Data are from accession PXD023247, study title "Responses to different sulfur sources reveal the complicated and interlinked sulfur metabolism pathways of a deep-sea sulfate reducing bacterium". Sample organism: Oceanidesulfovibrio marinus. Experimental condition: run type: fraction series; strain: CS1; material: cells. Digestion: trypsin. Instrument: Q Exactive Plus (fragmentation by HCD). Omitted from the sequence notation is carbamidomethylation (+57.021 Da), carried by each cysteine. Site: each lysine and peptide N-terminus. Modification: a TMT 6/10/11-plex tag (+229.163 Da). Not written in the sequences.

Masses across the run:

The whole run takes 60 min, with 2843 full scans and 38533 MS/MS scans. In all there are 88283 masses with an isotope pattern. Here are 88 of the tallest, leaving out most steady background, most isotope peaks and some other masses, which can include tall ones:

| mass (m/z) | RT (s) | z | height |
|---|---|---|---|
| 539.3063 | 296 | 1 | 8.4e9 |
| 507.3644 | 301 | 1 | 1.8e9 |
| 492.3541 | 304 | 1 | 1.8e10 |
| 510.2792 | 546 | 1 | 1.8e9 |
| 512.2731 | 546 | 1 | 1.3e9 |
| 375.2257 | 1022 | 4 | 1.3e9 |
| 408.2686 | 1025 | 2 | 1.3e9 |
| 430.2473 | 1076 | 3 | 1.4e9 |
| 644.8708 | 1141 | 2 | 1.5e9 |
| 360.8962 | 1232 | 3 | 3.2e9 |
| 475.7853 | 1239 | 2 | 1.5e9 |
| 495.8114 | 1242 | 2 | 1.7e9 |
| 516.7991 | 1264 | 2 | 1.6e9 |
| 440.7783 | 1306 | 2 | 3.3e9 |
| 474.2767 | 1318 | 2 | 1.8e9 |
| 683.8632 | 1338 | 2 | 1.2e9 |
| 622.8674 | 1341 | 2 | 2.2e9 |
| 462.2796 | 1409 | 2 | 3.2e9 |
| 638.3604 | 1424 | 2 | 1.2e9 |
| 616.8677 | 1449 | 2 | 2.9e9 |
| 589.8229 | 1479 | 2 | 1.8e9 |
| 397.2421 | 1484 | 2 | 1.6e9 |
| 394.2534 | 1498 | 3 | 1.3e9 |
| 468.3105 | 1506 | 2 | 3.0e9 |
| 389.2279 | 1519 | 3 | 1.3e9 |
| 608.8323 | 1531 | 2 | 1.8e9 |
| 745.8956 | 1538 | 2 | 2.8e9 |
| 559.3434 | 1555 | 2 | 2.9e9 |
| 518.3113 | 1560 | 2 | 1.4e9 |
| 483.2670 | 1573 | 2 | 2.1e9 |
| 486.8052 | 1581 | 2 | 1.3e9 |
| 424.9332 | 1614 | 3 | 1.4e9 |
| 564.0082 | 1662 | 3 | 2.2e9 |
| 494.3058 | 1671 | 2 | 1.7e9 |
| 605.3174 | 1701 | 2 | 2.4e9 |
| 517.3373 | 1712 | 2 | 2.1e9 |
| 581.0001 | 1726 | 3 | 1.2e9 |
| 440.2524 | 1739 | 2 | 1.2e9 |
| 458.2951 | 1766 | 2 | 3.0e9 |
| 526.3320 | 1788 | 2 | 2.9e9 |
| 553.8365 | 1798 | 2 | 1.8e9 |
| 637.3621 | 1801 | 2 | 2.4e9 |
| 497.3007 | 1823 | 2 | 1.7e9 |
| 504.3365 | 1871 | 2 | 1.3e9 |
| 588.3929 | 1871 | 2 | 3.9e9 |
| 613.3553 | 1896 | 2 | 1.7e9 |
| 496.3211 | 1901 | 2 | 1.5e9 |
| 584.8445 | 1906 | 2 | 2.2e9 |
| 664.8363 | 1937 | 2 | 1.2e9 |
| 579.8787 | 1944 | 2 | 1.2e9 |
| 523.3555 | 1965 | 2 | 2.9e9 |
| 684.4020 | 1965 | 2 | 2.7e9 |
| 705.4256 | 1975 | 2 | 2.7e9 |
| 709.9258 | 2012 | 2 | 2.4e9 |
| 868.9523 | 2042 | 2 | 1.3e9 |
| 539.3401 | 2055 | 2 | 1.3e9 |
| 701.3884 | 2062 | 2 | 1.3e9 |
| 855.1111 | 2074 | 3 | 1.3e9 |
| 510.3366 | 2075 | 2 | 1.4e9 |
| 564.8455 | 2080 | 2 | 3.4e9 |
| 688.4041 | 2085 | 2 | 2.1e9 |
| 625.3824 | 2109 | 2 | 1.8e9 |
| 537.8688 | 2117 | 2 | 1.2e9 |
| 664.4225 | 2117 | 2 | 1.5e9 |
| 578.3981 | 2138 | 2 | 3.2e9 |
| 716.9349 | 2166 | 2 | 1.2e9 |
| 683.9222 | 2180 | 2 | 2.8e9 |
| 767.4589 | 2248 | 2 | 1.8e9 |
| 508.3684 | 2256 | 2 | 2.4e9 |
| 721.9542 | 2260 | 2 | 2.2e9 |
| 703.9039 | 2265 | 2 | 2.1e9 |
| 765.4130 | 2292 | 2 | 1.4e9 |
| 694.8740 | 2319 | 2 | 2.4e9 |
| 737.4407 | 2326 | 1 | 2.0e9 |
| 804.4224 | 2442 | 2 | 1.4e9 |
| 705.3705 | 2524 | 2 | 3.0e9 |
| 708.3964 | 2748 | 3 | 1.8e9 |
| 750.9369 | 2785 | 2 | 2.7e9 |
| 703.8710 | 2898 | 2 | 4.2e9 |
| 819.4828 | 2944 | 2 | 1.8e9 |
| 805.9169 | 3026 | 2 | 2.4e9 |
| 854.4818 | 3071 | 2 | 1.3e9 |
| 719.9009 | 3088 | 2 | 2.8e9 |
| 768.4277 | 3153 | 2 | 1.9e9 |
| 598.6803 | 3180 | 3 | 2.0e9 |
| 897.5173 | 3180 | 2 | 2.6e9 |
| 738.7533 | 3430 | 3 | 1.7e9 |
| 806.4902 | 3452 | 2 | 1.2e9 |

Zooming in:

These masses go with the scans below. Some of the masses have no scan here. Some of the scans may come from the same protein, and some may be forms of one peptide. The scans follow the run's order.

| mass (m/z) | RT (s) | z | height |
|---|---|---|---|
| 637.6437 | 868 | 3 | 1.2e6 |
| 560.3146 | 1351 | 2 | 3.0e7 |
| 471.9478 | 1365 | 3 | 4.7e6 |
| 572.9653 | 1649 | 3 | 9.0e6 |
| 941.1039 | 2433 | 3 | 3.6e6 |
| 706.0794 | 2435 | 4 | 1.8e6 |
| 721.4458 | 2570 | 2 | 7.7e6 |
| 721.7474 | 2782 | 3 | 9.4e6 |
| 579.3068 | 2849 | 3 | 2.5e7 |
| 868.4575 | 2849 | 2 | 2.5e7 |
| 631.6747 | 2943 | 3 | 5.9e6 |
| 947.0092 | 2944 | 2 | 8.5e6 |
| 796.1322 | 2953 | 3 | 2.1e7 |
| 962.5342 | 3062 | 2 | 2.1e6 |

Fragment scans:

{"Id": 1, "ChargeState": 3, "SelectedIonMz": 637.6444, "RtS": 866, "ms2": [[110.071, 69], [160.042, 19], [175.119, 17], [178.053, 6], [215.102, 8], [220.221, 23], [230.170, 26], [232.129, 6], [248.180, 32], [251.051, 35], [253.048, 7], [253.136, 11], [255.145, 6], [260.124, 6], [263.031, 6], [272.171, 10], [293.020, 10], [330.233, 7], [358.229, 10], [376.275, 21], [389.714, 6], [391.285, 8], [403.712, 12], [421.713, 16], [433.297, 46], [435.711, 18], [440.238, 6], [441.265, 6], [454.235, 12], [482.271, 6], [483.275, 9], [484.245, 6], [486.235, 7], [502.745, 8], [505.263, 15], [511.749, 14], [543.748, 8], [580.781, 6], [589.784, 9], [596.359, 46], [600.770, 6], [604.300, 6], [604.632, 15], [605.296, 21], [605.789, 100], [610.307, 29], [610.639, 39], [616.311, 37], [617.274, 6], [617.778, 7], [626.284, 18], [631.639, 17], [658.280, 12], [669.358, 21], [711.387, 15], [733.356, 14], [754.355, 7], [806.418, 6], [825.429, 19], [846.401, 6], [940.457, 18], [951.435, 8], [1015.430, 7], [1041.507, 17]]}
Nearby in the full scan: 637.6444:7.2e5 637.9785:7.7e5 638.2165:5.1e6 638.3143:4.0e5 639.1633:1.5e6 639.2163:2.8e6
Likeliest peptide: QM[Oxidation]PMHTDNDYGK, 99%
From: Aspartokinase (DQK91_06760, A0A6P1ZIJ9)
Peak identities:
- 376.275: y1
- 433.297: y2
- 596.359: y3
- 711.387: y4
- 825.429: y5
- 940.457: y6
- 1041.507: y7
- 589.784: y8^2
- 358.229: b1
- 505.263: b2
- 733.356: b4
- 435.711: b5^2
- 486.235: b6^2
- 543.748: b7^2
- 600.770: b8^2
- 658.280: b9^2
- 580.781: y8-H2O^2
- 441.265: b2-CH4SO
- 669.358: b4-CH4SO
- 806.418: b5-CH4SO
- 330.233: a1
- 616.311: precursor-CH4SO^3
- 631.639: precursor-H2O^3
- 110.071: imm. H
- 230.170: tag ion

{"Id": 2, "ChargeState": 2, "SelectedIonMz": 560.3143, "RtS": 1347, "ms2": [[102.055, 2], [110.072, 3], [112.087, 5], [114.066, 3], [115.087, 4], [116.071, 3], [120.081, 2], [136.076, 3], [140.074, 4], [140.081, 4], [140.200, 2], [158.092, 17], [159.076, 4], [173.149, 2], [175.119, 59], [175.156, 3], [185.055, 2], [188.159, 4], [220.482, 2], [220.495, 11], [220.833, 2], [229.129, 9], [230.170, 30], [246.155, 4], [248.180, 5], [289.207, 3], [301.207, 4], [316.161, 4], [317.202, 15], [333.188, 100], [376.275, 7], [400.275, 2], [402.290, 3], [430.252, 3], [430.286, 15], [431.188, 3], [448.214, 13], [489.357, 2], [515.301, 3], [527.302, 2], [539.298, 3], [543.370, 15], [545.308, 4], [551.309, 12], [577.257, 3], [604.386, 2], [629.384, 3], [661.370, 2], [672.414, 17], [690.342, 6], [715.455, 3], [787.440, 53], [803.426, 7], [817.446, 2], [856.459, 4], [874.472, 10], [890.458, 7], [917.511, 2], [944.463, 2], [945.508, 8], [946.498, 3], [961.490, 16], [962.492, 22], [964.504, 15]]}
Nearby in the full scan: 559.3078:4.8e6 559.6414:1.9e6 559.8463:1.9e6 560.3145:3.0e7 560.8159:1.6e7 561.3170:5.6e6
Likeliest peptide: SLLEDSAR, 99%
From: Carbonic anhydrase (DQK91_19380, A0A6P1ZFA2)
Peak identities:
- 175.119: y1
- 246.155: y2
- 333.188: y3
- 448.214: y4
- 577.257: y5
- 690.342: y6
- 803.426: y7
- 317.202: b1
- 430.286: b2
- 543.370: b3
- 672.414: b4
- 787.440: b5
- 874.472: b6
- 945.508: b7
- 158.092: y1-NH3
- 229.129: y2-NH3
- 316.161: y3-NH3
- 431.188: y4-NH3
- 856.459: b6-H2O
- 289.207: a1
- 402.290: a2
- 917.511: a7
- 551.309: precursor-H2O^2
- 159.076: internal SA
- 102.055: imm. E
- 112.087: imm. R-NH3
- 230.170: tag ion

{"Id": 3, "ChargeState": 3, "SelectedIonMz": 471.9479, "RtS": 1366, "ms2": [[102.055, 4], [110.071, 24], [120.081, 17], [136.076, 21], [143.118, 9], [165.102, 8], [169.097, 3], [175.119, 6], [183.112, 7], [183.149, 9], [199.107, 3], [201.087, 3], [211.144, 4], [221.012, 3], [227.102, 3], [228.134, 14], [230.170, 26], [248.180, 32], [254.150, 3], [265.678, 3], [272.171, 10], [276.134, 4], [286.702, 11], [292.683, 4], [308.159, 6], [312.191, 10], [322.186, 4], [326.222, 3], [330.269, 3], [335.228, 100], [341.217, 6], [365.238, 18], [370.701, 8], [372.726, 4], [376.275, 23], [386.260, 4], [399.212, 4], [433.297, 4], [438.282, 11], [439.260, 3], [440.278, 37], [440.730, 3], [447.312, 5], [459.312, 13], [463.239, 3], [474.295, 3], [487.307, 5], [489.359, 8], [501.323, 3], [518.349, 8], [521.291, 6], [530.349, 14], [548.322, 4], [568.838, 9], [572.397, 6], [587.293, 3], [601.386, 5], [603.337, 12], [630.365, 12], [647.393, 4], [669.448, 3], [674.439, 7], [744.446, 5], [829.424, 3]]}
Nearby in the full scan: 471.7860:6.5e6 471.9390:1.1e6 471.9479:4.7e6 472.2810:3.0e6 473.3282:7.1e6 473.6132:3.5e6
Likeliest peptide: IMEHGQLK, 90%
From: AarF/ABC1/UbiB kinase family protein (DQK91_09495, A0A6P1ZI11)
Peak identities:
- 376.275: y1
- 489.359: y2
- 674.439: y4
- 474.295: b2
- 603.337: b3
- 370.701: b4^2
- 399.212: b5^2
- 463.239: b6^2
- 102.055: imm. E
- 110.071: imm. H
- 230.170: tag ion

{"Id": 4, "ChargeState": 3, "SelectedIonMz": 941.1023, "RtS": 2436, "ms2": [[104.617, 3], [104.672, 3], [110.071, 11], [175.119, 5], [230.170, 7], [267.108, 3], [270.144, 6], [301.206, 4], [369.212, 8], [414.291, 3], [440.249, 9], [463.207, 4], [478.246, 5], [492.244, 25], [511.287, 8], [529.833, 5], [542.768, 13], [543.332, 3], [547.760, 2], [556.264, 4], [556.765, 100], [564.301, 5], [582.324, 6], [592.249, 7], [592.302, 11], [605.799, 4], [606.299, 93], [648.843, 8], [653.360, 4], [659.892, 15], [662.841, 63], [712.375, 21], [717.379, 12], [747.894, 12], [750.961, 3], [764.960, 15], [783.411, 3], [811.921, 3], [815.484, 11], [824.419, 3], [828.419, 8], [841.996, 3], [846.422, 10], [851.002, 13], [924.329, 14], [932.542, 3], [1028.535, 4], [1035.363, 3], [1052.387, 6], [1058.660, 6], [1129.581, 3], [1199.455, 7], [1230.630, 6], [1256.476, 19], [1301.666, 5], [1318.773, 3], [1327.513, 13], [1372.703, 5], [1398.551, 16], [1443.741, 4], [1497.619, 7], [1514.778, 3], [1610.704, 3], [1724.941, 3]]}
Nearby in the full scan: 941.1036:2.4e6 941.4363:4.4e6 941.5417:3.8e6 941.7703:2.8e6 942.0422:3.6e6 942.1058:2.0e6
Likeliest peptide: QMLDEHEVLVAAGFQGCDECQR, 99%
From: Aspartokinase (DQK91_06760, A0A6P1ZIJ9)
Peak identities:
- 175.119: y1
- 463.207: y3
- 592.249: y4
- 924.329: y7
- 1052.387: y8
- 1199.455: y9
- 1256.476: y10
- 1327.513: y11
- 1398.551: y12
- 1497.619: y13
- 1610.704: y14
- 717.379: b4
- 846.422: b5
- 492.244: b6^2
- 556.765: b7^2
- 606.299: b8^2
- 662.841: b9^2
- 712.375: b10^2
- 747.894: b11^2
- 783.411: b12^2
- 811.921: b13^2
- 1035.363: y8-NH3
- 828.419: b5-H2O
- 547.760: b7-H2O^2
- 267.108: internal EH
- 110.071: imm. H
- 230.170: tag ion

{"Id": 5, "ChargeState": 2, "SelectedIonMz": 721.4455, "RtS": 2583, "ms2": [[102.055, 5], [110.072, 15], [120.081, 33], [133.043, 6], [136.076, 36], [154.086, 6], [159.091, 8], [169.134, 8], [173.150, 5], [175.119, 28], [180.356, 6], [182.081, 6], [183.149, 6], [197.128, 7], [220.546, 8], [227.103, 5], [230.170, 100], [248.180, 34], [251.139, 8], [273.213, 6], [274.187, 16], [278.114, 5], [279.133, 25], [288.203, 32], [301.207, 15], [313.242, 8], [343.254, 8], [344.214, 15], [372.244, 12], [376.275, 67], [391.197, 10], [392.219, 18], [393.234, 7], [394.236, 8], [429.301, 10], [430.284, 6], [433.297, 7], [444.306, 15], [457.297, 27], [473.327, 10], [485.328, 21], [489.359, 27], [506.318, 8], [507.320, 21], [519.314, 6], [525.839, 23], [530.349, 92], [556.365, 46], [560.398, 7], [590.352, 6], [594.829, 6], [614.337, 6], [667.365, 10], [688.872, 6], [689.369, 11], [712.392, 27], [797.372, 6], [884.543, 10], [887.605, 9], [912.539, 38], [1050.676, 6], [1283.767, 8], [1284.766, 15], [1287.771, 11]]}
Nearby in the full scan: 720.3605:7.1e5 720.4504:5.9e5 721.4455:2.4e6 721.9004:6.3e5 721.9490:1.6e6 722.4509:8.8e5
Likeliest peptide: no confident match

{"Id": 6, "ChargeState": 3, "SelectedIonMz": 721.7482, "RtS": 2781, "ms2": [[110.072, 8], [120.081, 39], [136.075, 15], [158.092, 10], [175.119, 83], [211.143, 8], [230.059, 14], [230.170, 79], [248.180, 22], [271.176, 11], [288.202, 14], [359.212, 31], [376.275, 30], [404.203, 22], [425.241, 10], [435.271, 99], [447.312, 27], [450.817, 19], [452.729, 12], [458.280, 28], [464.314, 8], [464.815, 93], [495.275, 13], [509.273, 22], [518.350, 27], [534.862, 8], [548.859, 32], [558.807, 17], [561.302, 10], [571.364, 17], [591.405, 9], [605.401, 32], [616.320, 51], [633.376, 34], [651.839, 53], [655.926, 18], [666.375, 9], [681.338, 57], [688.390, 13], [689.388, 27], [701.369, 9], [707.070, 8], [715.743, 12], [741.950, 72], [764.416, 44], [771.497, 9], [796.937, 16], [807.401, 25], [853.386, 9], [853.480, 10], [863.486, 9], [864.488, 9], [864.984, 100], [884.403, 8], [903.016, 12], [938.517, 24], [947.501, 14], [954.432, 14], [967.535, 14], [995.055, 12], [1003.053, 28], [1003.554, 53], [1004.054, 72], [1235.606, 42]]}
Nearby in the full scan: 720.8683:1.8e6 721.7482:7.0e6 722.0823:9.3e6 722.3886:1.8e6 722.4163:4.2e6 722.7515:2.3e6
Likeliest peptide: EVIKPALTGDMDFIR, 99%
From: TetR family transcriptional regulator (DQK91_18550, A0A6P1ZBK1)
Peak identities:
- 175.119: y1
- 288.202: y2
- 435.271: y3
- 681.338: y5
- 853.386: y7
- 954.432: y8
- 1235.606: y11
- 796.937: y12^2
- 853.480: y13^2
- 903.016: y14^2
- 359.212: b1
- 458.280: b2
- 571.364: b3
- 464.815: b4^2
- 548.859: b6^2
- 605.401: b7^2
- 655.926: b8^2
- 741.950: b10^2
- 864.984: b12^2
- 938.517: b13^2
- 995.055: b14^2
- 158.092: y1-NH3
- 271.176: y2-NH3
- 715.743: precursor-H2O^3
- 120.081: imm. F
- 230.170: tag ion

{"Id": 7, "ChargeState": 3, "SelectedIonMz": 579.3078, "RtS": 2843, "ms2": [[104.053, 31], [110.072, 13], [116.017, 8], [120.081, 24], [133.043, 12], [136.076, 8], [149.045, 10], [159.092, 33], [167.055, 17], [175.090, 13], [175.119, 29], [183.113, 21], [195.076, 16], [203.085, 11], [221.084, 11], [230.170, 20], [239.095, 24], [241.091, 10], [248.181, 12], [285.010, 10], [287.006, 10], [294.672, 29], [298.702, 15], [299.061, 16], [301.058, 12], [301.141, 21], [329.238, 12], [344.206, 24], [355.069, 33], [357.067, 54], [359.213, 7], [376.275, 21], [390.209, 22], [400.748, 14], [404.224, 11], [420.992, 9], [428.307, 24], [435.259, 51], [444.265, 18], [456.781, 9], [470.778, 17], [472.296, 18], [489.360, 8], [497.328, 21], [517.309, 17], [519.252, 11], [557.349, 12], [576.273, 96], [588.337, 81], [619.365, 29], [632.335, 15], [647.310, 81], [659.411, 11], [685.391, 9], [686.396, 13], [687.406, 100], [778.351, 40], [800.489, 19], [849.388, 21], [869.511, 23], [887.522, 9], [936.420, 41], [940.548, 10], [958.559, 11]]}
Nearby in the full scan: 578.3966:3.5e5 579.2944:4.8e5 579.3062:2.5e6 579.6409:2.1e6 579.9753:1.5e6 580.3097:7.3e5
Likeliest peptide: VVCVLSAMAGETNR, 99%
From: Aspartokinase (DQK91_06760, A0A6P1ZIJ9)
Peak identities:
- 175.119: y1
- 390.209: y3
- 519.252: y4
- 576.273: y5
- 647.310: y6
- 778.351: y7
- 849.388: y8
- 936.420: y9
- 329.238: b1
- 428.307: b2
- 588.337: b3
- 687.406: b4
- 800.489: b5
- 887.522: b6
- 958.559: b7
- 869.511: b6-H2O
- 940.548: b7-H2O
- 659.411: a4
- 175.090: internal AM-CO
- 203.085: internal AM
- 104.053: imm. M
- 133.043: imm. C(cam)
- 230.170: tag ion

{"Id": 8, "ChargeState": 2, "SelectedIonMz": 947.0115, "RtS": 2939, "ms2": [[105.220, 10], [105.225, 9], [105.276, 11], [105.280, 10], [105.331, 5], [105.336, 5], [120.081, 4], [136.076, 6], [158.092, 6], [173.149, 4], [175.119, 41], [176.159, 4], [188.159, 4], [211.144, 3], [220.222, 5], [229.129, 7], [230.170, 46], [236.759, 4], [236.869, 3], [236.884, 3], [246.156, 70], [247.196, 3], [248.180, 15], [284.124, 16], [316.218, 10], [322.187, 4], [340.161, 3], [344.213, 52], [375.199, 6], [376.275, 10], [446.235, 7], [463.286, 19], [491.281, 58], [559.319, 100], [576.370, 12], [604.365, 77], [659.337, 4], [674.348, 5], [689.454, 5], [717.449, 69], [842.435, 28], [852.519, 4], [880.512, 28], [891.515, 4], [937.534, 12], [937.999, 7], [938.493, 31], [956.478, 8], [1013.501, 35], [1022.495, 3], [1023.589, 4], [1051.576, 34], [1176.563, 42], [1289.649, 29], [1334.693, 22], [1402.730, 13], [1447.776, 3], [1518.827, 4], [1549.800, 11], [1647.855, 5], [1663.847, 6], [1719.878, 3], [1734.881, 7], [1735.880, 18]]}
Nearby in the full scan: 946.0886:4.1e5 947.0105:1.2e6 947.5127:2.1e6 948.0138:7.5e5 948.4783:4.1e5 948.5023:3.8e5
Likeliest peptide: NFLLYGNPADLAEAR, 99%
From: histidine kinase (DQK91_15440, A0A6P1ZDD7)
Peak identities:
- 175.119: y1
- 246.156: y2
- 375.199: y3
- 446.235: y4
- 559.319: y5
- 674.348: y6
- 842.435: y8
- 956.478: y9
- 1013.501: y10
- 1176.563: y11
- 1289.649: y12
- 1402.730: y13
- 1549.800: y14
- 344.213: b1
- 491.281: b2
- 604.365: b3
- 717.449: b4
- 880.512: b5
- 937.534: b6
- 1051.576: b7
- 1334.693: b10
- 1447.776: b11
- 1518.827: b12
- 1647.855: b13
- 158.092: y1-NH3
- 229.129: y2-NH3
- 316.218: a1
- 463.286: a2
- 576.370: a3
- 689.454: a4
- 852.519: a5
- 937.999: precursor-H2O^2
- 938.493: precursor-NH3^2
- 284.124: internal PAD
- 340.161: internal GNPA
- 120.081: imm. F
- 136.076: imm. Y
- 230.170: tag ion

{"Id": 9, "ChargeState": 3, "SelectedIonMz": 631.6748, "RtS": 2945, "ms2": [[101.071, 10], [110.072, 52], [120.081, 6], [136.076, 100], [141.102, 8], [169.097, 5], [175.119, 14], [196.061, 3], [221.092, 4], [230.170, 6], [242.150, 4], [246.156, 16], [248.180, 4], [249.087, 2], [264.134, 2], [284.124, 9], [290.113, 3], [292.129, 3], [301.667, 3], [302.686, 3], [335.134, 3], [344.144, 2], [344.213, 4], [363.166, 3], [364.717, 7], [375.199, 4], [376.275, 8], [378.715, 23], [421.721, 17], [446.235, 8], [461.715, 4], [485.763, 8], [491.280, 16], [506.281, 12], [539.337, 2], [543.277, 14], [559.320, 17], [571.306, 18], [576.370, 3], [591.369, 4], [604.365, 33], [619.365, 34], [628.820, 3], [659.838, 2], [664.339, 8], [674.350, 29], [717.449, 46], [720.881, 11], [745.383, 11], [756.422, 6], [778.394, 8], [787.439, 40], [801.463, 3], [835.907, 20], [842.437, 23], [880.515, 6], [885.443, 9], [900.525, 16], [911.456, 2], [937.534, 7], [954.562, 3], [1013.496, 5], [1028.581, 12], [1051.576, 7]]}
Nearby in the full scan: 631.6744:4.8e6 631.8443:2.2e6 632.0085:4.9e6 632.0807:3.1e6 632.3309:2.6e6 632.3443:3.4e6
The same neutral mass as scan 8, at another charge and at about the same time. Recurring here: scan 8's y1, y2, y3, y4, y5, y6, y8 and y10.
Likeliest peptide: NFLLYGNPADLAEAR, 99%
From: histidine kinase (DQK91_15440, A0A6P1ZDD7)
Peak identities:
- 175.119: y1
- 246.156: y2
- 375.199: y3
- 446.235: y4
- 559.320: y5
- 674.350: y6
- 745.383: y7
- 842.437: y8
- 421.721: y8^2
- 1013.496: y10
- 344.213: b1
- 491.280: b2
- 604.365: b3
- 717.449: b4
- 880.515: b5
- 937.534: b6
- 1051.576: b7
- 576.370: a3
- 141.102: internal PA-CO
- 169.097: internal PA
- 221.092: internal YG
- 284.124: internal PAD
- 335.134: internal YGN
- 120.081: imm. F
- 136.076: imm. Y
- 230.170: tag ion

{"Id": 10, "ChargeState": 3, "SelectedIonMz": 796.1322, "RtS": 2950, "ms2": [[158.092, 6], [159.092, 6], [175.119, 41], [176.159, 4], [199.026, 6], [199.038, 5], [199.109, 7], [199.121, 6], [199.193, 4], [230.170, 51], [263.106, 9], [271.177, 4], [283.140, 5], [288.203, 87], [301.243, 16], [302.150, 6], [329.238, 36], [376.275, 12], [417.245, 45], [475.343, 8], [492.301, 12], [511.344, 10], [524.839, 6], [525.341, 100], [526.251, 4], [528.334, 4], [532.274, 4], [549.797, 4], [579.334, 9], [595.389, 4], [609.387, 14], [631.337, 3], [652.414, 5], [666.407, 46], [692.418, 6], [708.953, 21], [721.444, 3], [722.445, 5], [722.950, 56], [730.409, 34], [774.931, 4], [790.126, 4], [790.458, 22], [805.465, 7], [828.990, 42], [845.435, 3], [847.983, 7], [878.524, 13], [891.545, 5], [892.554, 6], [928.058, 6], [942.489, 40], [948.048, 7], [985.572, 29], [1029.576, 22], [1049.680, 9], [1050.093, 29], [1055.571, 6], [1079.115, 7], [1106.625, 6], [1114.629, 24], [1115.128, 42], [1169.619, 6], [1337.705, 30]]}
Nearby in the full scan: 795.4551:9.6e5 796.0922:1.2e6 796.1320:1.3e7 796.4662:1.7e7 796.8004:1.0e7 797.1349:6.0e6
Likeliest peptide: VYSLKPANLPDVVDEIR, 99%
From: AarF/ABC1/UbiB kinase family protein (DQK91_09495, A0A6P1ZI11)
Peak identities:
- 175.119: y1
- 288.203: y2
- 417.245: y3
- 532.274: y4
- 631.337: y5
- 730.409: y6
- 845.435: y7
- 942.489: y8
- 1055.571: y9
- 1169.619: y10
- 1337.705: y12
- 847.983: y13^2
- 948.048: y15^2
- 1029.576: y16^2
- 329.238: b1
- 492.301: b2
- 579.334: b3
- 692.418: b4
- 1049.680: b5
- 525.341: b5^2
- 609.387: b7^2
- 666.407: b8^2
- 722.950: b9^2
- 828.990: b11^2
- 878.524: b12^2
- 928.058: b13^2
- 985.572: b14^2
- 1050.093: b15^2
- 1106.625: b16^2
- 158.092: y1-NH3
- 271.177: y2-NH3
- 301.243: a1
- 790.126: precursor-H2O^3
- 790.458: precursor-NH3^3
- 283.140: internal PAN
- 526.251: internal PDVVD
- 721.444: internal YSLK
- 230.170: tag ion

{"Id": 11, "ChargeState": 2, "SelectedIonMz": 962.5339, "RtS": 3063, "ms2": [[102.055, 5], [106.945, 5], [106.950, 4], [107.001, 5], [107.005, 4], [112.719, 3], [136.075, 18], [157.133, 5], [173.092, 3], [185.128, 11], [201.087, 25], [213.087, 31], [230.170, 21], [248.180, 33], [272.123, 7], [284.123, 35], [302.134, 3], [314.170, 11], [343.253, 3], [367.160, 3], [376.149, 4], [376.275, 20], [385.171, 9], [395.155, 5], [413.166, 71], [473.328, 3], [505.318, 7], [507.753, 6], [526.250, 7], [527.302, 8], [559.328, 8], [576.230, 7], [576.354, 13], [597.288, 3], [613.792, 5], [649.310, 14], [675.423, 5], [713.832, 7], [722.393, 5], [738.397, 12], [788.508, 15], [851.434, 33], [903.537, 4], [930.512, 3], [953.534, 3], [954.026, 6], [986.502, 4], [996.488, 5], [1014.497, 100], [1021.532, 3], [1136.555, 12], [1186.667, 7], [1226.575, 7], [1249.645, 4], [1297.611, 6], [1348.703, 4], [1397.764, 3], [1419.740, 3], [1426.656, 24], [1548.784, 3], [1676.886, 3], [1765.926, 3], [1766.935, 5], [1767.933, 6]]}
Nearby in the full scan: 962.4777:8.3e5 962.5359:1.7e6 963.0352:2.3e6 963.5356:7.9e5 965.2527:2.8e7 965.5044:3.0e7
Likeliest peptide: none found

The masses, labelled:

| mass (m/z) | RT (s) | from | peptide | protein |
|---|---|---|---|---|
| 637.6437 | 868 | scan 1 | QM[Oxidation]PMHTDNDYGK | Aspartokinase (A0A6P1ZIJ9) |
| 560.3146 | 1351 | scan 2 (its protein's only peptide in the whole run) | SLLEDSAR | Carbonic anhydrase (A0A6P1ZFA2) (rests on one peptide) |
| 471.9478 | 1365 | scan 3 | IMEHGQLK | AarF/ABC1/UbiB kinase family protein (A0A6P1ZI11) |
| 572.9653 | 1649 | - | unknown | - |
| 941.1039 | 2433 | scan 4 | QMLDEHEVLVAAGFQGCDECQR | Aspartokinase (A0A6P1ZIJ9) |
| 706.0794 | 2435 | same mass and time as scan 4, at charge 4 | QMLDEHEVLVAAGFQGCDECQR | Aspartokinase (A0A6P1ZIJ9) |
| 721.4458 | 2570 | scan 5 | unknown | - |
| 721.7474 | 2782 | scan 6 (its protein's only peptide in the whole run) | EVIKPALTGDMDFIR | TetR family transcriptional regulator (A0A6P1ZBK1) (rests on one peptide) |
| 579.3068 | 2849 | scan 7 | VVCVLSAMAGETNR | Aspartokinase (A0A6P1ZIJ9) |
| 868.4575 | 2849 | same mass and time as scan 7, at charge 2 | VVCVLSAMAGETNR | Aspartokinase (A0A6P1ZIJ9) |
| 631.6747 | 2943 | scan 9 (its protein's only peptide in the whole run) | NFLLYGNPADLAEAR | histidine kinase (A0A6P1ZDD7) (rests on one peptide) |
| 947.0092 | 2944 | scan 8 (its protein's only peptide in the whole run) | NFLLYGNPADLAEAR | histidine kinase (A0A6P1ZDD7) (rests on one peptide) |
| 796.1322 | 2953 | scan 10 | VYSLKPANLPDVVDEIR | AarF/ABC1/UbiB kinase family protein (A0A6P1ZI11) |
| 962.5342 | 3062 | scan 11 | unknown | - |

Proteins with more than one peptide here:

- Scans 1, 4 and 7: 3 peptides of Aspartokinase (DQK91_06760, A0A6P1ZIJ9). These scans cover residues 36-49, 99-110 and 123-144 of its 409 residues.
- Scans 3 and 10: 2 peptides of AarF/ABC1/UbiB kinase family protein (DQK91_09495, A0A6P1ZI11). These scans cover residues 188-204 and 475-482 of its 559 residues.